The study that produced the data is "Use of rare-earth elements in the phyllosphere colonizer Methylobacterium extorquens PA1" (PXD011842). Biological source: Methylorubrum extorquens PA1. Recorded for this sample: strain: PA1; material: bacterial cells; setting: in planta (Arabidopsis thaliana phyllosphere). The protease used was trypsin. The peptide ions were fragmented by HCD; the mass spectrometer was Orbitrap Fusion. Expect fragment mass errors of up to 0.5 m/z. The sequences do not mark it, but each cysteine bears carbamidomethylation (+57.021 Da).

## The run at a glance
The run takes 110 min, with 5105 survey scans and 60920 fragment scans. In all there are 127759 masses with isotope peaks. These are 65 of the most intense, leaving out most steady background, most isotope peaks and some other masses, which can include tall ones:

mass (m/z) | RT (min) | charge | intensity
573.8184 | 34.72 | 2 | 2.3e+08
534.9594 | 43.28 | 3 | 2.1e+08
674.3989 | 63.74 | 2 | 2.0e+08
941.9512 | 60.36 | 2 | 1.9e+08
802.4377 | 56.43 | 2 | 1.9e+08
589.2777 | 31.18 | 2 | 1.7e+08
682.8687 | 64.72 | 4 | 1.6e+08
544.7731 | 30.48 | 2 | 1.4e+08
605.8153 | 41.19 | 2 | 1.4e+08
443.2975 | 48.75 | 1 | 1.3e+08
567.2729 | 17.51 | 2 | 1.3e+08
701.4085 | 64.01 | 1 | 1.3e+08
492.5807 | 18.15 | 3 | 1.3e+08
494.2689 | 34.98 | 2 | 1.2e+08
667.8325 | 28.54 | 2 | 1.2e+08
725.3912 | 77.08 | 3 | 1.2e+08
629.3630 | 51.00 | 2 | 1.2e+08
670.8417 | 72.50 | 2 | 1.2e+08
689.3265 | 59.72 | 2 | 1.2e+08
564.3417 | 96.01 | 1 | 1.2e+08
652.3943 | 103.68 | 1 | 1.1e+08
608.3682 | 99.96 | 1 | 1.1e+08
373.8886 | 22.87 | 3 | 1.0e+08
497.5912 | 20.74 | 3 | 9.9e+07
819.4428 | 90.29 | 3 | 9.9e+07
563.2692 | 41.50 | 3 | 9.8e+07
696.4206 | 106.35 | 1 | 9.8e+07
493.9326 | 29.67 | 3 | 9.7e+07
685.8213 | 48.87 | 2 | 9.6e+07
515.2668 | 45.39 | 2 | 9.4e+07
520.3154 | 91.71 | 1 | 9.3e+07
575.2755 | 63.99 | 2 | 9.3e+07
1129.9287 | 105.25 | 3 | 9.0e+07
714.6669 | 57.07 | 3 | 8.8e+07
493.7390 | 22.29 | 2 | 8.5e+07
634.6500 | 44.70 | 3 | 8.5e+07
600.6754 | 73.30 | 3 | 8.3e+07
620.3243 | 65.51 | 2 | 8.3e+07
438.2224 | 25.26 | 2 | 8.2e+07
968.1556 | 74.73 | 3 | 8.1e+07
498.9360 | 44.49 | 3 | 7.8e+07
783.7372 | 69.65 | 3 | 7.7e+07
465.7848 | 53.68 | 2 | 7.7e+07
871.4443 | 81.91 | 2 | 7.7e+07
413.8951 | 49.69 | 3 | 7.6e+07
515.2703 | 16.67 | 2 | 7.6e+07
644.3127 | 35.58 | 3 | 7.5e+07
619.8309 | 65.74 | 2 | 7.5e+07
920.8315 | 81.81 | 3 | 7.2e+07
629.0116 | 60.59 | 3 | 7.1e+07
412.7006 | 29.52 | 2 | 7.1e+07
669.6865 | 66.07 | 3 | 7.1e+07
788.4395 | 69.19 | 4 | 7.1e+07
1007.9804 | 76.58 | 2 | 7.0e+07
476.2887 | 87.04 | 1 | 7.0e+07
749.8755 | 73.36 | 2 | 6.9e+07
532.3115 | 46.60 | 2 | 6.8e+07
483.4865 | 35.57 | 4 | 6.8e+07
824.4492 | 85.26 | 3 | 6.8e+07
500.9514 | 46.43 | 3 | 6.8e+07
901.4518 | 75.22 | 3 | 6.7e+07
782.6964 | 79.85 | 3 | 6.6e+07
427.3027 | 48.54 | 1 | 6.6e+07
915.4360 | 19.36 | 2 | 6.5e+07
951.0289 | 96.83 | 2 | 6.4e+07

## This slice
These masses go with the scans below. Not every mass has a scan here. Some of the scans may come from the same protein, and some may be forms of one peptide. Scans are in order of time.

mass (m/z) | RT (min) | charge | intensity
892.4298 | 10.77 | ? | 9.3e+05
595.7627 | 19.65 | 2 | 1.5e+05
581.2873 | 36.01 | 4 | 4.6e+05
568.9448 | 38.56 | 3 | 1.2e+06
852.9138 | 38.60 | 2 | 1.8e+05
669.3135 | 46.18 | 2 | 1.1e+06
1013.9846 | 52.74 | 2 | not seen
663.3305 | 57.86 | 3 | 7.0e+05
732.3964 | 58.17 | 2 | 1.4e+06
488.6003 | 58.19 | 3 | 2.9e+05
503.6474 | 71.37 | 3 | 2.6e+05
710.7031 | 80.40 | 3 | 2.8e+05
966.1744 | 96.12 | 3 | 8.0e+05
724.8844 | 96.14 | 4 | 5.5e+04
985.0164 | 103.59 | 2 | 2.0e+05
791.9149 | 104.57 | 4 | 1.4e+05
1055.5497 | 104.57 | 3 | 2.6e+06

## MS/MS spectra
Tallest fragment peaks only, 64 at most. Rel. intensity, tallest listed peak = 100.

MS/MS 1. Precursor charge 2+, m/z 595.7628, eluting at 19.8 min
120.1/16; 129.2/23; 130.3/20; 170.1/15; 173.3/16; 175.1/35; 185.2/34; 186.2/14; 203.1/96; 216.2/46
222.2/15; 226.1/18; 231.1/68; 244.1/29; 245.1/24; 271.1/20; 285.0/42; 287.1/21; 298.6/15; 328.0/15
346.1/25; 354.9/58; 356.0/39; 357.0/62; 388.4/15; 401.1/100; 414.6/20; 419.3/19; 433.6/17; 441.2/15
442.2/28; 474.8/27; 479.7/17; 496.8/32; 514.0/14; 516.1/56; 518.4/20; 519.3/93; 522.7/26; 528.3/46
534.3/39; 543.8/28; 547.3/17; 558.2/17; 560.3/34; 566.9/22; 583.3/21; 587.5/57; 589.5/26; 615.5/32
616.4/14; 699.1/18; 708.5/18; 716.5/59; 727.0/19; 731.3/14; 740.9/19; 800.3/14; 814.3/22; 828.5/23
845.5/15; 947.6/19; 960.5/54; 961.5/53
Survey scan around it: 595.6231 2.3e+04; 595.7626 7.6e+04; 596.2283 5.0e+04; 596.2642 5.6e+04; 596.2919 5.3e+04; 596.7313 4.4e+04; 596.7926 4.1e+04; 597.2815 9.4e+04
Annotated peaks: 175.1 [y1], 203.1 [a2], 231.1 [b2], 287.1 [y2-NH3], 328.0 [b3-H2O], 346.1 [b3], 401.1 [y3], 516.1 [y4], 558.2 [b5-H2O], 615.5 [y5], 616.4 [y5 isotope], 716.5 [y6], 845.5 [y7], 960.5 [y8]
Best match: TEDETVDPER
Assignment confidence: very strong, 99%

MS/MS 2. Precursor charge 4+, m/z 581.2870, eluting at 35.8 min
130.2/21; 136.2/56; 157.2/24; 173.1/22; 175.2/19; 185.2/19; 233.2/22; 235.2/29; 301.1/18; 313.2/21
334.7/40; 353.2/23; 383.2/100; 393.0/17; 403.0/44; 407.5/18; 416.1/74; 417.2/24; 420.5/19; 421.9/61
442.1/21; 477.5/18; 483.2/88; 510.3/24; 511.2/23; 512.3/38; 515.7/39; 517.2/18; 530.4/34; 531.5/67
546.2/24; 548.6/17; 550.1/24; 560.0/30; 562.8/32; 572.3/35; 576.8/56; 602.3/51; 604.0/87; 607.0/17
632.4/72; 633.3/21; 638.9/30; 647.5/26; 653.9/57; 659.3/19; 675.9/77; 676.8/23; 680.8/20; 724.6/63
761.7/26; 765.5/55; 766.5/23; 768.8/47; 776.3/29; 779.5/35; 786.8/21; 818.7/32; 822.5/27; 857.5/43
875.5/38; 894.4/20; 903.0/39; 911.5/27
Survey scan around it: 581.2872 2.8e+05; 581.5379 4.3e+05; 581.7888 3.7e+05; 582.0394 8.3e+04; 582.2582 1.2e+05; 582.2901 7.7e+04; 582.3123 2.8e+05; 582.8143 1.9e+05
Annotated peaks: 136.2 [imm Y], 157.2 [y1-H2O], 175.2 [y1], 403.0 [y11 3+], 530.4 [b9 2+], 531.5 [y5], 550.1 [b10-H2O 2+], 576.8 [p-H2O 4+], 604.0 [y11 2+], 632.4 [y12 2+], 653.9 [y18 3+], 675.9 [y13 2+], 724.6 [y14 2+], 765.5 [y7], 766.5 [y7 isotope], 779.5 [b14 2+], 818.7 [y16 2+], 875.5 [b7], 894.4 [y8], 911.5 [y17 2+]
Best match: YTVHWTSPSGPSKEPHDLGAR
Assignment confidence: very strong, 99%

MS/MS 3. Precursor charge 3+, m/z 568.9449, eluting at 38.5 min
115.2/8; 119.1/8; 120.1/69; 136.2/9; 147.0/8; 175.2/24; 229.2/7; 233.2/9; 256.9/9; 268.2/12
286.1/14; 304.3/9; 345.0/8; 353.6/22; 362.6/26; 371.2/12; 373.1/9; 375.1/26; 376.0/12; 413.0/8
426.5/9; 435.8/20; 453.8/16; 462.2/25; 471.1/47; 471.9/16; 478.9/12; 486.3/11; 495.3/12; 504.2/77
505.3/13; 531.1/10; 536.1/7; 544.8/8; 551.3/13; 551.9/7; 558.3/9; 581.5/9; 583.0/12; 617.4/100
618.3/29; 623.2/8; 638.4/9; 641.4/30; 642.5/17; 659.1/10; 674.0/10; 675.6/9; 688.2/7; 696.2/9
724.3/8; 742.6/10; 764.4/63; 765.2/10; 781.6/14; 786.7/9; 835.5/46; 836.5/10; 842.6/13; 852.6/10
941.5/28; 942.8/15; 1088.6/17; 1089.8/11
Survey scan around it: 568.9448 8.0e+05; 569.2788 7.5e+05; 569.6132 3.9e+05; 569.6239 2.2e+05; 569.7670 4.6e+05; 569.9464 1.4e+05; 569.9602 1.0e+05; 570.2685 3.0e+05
Annotated peaks: 120.1 [imm F], 175.2 [y1], 256.9 [b4 2+], 268.2 [b2-H2O], 286.1 [b2 or y2-H2O], 304.3 [y2], 375.1 [y3], 435.8 [b7 2+], 471.1 [b8 2+], 486.3 [y4-H2O], 504.2 [y4], 505.3 [y4 isotope], 544.8 [b9 2+], 617.4 [y5], 618.3 [y5 isotope], 623.2 [b5-H2O], 641.4 [b5], 724.3 [b6-H2O], 764.4 [y6], 765.2 [y6 isotope], 835.5 [y7], 836.5 [y7 isotope], 941.5 [b8], 1088.6 [b9]
Best match: ERPEETQAFIEAER
Assignment confidence: very strong, 99%

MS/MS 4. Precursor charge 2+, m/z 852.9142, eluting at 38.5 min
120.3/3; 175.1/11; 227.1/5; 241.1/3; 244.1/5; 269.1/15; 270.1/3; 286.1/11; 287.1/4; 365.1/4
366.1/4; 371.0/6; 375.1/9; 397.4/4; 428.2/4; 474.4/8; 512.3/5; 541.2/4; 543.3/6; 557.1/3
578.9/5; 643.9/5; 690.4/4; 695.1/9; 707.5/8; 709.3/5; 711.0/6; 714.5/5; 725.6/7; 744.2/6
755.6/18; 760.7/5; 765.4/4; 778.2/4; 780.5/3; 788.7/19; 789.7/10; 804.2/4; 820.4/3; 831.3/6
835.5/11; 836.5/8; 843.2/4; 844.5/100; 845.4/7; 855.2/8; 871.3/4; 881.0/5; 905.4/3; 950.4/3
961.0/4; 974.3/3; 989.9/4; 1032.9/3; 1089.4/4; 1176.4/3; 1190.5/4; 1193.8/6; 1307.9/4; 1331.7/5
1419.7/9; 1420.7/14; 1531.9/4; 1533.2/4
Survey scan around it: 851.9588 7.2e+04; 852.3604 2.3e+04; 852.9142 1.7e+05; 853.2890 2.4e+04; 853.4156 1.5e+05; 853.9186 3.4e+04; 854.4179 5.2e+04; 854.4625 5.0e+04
The same neutral mass as scan 3, at another charge and at about the same time. The peaks in common include that scan's y1, y3 and y7.
Annotated peaks: 120.3 [imm F], 175.1 [y1], 269.1 [b2-NH3], 286.1 [b2], 365.1 [b3-H2O], 366.1 [b3-NH3], 375.1 [y3], 512.3 [b4], 714.5 [a6], 788.7 [y13 2+], 835.5 [y7], 1193.8 [y10], 1419.7 [y12]
Best match: ERPEETQAFIEAER
Assignment confidence: strong, 90%

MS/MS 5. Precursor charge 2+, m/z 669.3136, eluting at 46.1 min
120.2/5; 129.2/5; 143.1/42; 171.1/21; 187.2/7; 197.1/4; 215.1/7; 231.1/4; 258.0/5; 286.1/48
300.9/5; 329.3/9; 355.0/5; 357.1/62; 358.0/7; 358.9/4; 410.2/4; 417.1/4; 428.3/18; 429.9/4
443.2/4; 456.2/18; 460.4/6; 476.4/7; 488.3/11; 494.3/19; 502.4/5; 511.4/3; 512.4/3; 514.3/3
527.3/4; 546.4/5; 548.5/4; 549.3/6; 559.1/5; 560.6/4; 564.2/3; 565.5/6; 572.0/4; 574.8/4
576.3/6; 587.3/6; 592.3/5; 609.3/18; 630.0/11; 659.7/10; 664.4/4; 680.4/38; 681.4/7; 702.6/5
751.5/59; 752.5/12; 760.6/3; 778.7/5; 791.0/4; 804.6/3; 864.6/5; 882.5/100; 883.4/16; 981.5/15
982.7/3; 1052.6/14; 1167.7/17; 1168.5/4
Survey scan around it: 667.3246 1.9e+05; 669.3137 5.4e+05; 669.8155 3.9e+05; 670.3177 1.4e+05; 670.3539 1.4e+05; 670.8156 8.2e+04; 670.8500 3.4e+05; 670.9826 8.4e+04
Annotated peaks: 143.1 [a2], 171.1 [b2], 286.1 [b3], 329.3 [a4], 357.1 [b4], 358.0 [b4 isotope], 428.3 [a5], 456.2 [b5], 476.4 [y4-H2O], 494.3 [y4], 587.3 [b6], 592.3 [y5-NH3], 609.3 [y5], 680.4 [y6], 681.4 [y6 isotope], 751.5 [y7], 752.5 [y7 isotope], 882.5 [y8], 883.4 [y8 isotope], 981.5 [y9], 1052.6 [y10], 1167.7 [y11], 1168.5 [y11 isotope]
Best match: AVDAVMAADSTMR
Assignment confidence: very strong, 99%

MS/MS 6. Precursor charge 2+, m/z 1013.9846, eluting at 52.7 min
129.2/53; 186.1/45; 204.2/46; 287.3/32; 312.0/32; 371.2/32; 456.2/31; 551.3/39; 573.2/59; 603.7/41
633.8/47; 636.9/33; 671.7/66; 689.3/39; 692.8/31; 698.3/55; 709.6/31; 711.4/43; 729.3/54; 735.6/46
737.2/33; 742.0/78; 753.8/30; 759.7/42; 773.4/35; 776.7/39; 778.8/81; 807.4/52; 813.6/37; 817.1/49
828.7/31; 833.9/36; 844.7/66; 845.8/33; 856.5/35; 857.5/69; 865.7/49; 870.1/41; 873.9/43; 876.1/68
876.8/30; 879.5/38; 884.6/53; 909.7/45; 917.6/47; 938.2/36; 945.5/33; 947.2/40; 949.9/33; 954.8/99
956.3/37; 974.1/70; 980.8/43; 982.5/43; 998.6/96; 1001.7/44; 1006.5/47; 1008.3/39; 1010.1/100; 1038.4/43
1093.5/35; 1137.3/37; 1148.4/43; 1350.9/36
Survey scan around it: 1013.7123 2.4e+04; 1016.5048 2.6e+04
Annotated peaks: -
Best match: not identified

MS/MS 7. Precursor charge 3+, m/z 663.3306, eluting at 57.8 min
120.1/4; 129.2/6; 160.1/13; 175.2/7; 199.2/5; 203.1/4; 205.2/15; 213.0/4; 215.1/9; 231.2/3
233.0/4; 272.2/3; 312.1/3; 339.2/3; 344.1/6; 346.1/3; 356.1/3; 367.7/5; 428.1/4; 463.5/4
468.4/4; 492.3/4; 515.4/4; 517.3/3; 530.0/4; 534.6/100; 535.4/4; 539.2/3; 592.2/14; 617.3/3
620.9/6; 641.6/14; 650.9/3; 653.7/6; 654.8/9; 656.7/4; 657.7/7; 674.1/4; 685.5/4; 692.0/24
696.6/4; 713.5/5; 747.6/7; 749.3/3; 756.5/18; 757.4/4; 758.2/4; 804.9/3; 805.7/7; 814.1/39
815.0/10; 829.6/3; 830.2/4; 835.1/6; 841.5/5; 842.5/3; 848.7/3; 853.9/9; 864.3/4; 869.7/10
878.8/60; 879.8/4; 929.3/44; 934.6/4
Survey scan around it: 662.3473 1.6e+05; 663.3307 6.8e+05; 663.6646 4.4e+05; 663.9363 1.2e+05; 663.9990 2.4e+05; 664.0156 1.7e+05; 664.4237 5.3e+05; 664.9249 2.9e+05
Annotated peaks: 175.2 [y1], 205.2 [a2], 215.1 [b2-H2O], 233.0 [b2], 515.4 [y5], 534.6 [y10 2+], 592.2 [y11 2+], 641.6 [y12 2+], 685.5 [y7], 692.0 [y13 2+], 756.5 [y14 2+], 814.1 [y15 2+], 841.5 [y8], 842.5 [y8 isotope], 869.7 [y16-H2O 2+], 878.8 [y16 2+], 929.3 [y17 2+]
Best match: MTEDETVDPERAVAVGLR
Assignment confidence: very strong, 99%

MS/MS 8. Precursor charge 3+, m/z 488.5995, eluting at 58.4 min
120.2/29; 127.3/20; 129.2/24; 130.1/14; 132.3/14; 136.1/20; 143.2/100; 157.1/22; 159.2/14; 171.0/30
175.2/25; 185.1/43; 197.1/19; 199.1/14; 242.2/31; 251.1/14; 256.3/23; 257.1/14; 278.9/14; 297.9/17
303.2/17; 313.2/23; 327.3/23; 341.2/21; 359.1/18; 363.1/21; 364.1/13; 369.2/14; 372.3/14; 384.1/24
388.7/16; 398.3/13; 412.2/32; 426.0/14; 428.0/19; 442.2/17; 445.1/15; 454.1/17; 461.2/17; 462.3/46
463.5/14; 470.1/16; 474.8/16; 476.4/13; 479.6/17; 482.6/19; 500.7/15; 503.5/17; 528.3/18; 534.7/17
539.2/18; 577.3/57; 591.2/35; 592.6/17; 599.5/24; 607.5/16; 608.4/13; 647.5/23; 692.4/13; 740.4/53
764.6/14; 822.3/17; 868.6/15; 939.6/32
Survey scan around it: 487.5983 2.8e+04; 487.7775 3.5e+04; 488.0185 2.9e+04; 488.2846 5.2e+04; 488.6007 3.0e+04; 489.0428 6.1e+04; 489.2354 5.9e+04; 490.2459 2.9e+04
Annotated peaks: 136.1 [imm Y], 143.2 [a2], 171.0 [b2], 175.2 [y1], 242.2 [b3], 313.2 [b4], 363.1 [y3 or b8 2+], 412.2 [b5], 462.3 [y4], 577.3 [y5], 647.5 [y12 2+], 740.4 [y6], 868.6 [y7], 939.6 [y8]
Best match: AVAAVIAQYDVTSR
Assignment confidence: very strong, 99%

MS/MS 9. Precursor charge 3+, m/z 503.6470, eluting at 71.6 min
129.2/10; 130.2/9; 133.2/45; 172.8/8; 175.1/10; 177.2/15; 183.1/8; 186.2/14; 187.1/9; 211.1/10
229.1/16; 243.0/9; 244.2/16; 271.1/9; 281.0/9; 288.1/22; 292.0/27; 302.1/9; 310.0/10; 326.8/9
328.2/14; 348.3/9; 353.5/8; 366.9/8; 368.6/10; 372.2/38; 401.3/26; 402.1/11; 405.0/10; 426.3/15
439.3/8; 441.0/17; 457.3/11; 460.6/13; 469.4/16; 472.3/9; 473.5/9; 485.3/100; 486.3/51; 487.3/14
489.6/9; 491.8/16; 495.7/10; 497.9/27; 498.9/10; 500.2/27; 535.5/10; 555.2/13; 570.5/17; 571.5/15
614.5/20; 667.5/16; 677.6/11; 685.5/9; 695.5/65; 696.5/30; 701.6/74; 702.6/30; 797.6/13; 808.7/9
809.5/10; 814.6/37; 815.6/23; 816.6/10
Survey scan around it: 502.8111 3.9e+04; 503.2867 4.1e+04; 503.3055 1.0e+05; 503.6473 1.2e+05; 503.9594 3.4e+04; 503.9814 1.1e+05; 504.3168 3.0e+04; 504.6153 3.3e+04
Annotated peaks: 129.2 [a1], 175.1 [y1], 271.1 [b2], 288.1 [y2], 292.0 [b5 2+], 348.3 [b6 2+], 372.2 [b3], 401.3 [y3], 405.0 [b7 2+], 485.3 [b4], 497.9 [p-H2O 3+], 500.2 [y4], 614.5 [y5], 695.5 [b6], 696.5 [b6 isotope], 701.6 [y6], 702.6 [y6 isotope], 808.7 [b7], 814.6 [y7], 815.6 [y7 isotope]
Best match: RNTIPILSNVLLR
Assignment confidence: very strong, 99%

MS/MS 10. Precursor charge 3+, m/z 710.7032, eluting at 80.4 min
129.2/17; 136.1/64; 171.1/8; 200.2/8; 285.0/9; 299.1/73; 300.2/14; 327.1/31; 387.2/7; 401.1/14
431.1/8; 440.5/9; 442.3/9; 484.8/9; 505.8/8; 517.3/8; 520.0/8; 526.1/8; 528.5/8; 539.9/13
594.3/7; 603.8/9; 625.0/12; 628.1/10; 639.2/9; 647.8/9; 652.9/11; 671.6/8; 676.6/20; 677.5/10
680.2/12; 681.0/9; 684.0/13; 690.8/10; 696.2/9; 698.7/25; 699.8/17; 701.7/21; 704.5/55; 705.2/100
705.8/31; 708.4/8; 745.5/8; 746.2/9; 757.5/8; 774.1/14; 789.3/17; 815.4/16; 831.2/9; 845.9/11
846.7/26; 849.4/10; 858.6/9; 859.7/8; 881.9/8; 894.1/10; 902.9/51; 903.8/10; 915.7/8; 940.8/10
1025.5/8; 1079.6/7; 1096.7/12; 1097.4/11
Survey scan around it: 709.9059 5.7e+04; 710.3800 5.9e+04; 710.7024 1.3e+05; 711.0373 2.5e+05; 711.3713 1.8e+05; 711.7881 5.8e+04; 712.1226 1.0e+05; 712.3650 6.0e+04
Annotated peaks: 136.1 [imm Y], 299.1 [a2], 327.1 [b2], 517.3 [y5], 594.3 [b5-NH3], 745.5 [y7], 789.3 [y14 2+], 845.9 [y15 2+], 858.6 [y8], 902.9 [y16 2+], 1079.6 [y10-NH3], 1096.7 [y10]
Best match: YYLNGIYFHTLEVEGALK
Assignment confidence: strong, 90%

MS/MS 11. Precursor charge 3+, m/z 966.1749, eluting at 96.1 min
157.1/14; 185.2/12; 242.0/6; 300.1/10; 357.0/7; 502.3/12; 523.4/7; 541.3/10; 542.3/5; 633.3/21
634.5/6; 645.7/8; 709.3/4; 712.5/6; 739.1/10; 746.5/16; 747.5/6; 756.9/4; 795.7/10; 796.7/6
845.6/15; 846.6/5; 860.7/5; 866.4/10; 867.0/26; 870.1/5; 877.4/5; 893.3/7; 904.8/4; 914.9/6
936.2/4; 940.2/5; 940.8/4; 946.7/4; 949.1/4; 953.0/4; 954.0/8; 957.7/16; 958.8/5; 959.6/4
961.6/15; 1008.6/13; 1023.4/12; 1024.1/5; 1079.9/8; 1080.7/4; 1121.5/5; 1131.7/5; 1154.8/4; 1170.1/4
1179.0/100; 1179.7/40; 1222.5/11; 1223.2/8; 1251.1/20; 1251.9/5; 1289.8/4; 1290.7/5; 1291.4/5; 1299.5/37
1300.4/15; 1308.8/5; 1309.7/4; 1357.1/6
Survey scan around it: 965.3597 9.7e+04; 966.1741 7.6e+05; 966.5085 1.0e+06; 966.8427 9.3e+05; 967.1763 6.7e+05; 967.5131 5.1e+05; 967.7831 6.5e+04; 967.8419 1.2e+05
Annotated peaks: 157.1 [a2], 185.2 [b2], 300.1 [b3], 502.3 [y4], 523.4 [b6-H2O], 541.3 [b6], 633.3 [y5], 634.5 [y5 isotope], 709.3 [y13 2+], 746.5 [y6], 747.5 [y6 isotope], 795.7 [b16-H2O 2+], 845.6 [y7], 846.6 [y7 isotope], 866.4 [y24 3+], 957.7 [y17-H2O 2+], 1008.6 [y8], 1023.4 [y18 2+], 1079.9 [y19 2+], 1179.0 [y21 2+], 1222.5 [y22 2+], 1251.1 [y23 2+], 1289.8 [y11], 1299.5 [y24 2+]
Best match: LADPGSPTLIQDRDGAPALYVLMPMRV
Assignment confidence: very strong, 99%

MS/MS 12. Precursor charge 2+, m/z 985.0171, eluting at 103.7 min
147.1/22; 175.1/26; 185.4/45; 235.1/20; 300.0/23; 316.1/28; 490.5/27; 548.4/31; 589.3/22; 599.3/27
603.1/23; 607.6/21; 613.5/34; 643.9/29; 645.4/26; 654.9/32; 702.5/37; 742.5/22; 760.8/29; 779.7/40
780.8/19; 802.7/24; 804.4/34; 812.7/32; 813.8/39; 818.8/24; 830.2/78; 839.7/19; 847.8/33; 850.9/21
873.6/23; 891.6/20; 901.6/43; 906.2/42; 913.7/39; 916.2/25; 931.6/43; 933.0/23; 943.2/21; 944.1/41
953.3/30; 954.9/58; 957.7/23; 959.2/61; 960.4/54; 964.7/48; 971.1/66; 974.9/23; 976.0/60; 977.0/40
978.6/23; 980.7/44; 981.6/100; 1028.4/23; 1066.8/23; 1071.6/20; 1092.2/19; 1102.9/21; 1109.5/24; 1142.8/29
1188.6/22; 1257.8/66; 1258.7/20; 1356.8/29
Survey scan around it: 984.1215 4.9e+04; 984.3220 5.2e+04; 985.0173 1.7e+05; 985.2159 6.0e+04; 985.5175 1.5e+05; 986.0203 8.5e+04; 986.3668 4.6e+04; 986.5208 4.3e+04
Annotated peaks: 175.1 [y1], 185.4 [b2], 490.5 [y4], 589.3 [y5], 613.5 [b6], 702.5 [y6], 901.6 [y8], 976.0 [p-H2O 2+], 1071.6 [y10], 1142.8 [y11], 1257.8 [y12], 1258.7 [y12 isotope], 1356.8 [y13]
Best match: ALLGEEVDAGLAQLVEDAR
Assignment confidence: very strong, 99%

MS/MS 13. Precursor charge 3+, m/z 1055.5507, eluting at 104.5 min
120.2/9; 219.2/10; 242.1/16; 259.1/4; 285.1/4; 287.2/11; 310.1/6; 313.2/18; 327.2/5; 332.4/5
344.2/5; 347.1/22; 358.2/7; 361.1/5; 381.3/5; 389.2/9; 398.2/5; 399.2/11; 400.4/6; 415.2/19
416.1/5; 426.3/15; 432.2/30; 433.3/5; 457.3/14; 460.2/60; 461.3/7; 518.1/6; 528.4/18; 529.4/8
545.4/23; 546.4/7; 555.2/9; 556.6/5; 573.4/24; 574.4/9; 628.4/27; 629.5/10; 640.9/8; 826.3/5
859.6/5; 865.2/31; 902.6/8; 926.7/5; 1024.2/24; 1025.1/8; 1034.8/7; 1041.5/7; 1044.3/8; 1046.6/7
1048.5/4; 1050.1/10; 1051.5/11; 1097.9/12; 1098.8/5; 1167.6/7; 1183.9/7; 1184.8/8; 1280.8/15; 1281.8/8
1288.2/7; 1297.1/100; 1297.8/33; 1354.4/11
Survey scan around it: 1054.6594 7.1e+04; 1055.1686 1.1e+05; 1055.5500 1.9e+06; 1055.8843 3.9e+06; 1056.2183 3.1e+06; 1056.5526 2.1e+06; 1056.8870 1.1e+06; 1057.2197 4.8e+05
Annotated peaks: 120.2 [imm F], 219.2 [b2], 332.4 [b3], 389.2 [y3 or b4], 432.2 [a5], 460.2 [y4 or b5], 545.4 [a6 or y16-H2O 3+], 555.2 [b6-H2O], 573.4 [b6], 574.4 [b6 isotope], 628.4 [y6], 629.5 [y6 isotope], 640.9 [y12 2+], 826.3 [y16 2+], 865.2 [y25 3+], 902.6 [y26 3+], 1024.2 [y20 2+], 1046.6 [y10], 1097.9 [y21 2+], 1280.8 [y12], 1281.8 [y12 isotope], 1297.1 [y25 2+]
Best match: FALGALPEGDFPDLAAGELPHSFAIPAAELK
Assignment confidence: strong, 90%

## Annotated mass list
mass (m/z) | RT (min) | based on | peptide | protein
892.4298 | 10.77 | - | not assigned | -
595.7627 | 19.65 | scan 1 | TEDETVDPER | Uncharacterized protein (A0A1P8QSJ0)
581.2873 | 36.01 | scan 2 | YTVHWTSPSGPSKEPHDLGAR | Uncharacterized protein (B7KXU5)
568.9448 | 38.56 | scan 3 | ERPEETQAFIEAER | Uncharacterized protein (A0A1P8QSJ0)
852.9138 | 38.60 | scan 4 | ERPEETQAFIEAER | Uncharacterized protein (A0A1P8QSJ0)
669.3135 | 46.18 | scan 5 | AVDAVMAADSTMR | Uncharacterized protein (A0AAX3WJX5)
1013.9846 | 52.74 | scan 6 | not assigned | -
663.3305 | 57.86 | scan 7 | MTEDETVDPERAVAVGLR | Uncharacterized protein (A0A1P8QSJ0)
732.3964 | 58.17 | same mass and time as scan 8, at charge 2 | AVAAVIAQYDVTSR | Uncharacterized protein (A0AAX3WJX5)
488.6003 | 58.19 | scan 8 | AVAAVIAQYDVTSR | Uncharacterized protein (A0AAX3WJX5)
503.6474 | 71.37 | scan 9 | RNTIPILSNVLLR | Beta sliding clamp (A0A1S1P3S5)
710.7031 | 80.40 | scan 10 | YYLNGIYFHTLEVEGALK | Beta sliding clamp (A0A1S1P3S5)
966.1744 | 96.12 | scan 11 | LADPGSPTLIQDRDGAPALYVLMPMRV | Beta sliding clamp (A0A1S1P3S5)
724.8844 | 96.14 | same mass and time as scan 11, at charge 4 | LADPGSPTLIQDRDGAPALYVLMPMRV | Beta sliding clamp (A0A1S1P3S5)
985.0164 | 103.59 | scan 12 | ALLGEEVDAGLAQLVEDAR | Uncharacterized protein (A0A1P8QSJ0)
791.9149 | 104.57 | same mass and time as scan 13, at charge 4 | FALGALPEGDFPDLAAGELPHSFAIPAAELK | Beta sliding clamp (A0A1S1P3S5)
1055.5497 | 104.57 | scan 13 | FALGALPEGDFPDLAAGELPHSFAIPAAELK | Beta sliding clamp (A0A1S1P3S5)

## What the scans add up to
- Scans 1, 3, 4, 7 and 12: 4 peptides of Uncharacterized protein (TK0001_2632, A0A1P8QSJ0, Methylorubrum extorquens). These scans cover residues 1-18, 38-51 and 73-91 of its 101 residues.
- Scans 5 and 8: 2 peptides of Uncharacterized protein (KEC54_04740, A0AAX3WJX5, Methylorubrum extorquens). These scans cover residues 14-27 and 47-59 of its 66 residues.
- Scans 9, 10, 11 and 13: 4 peptides of Beta sliding clamp (BK022_04225, A0A1S1P3S5, Methylorubrum extorquens). These scans cover residues 24-36, 107-137, 154-171 and 347-373 of its 373 residues.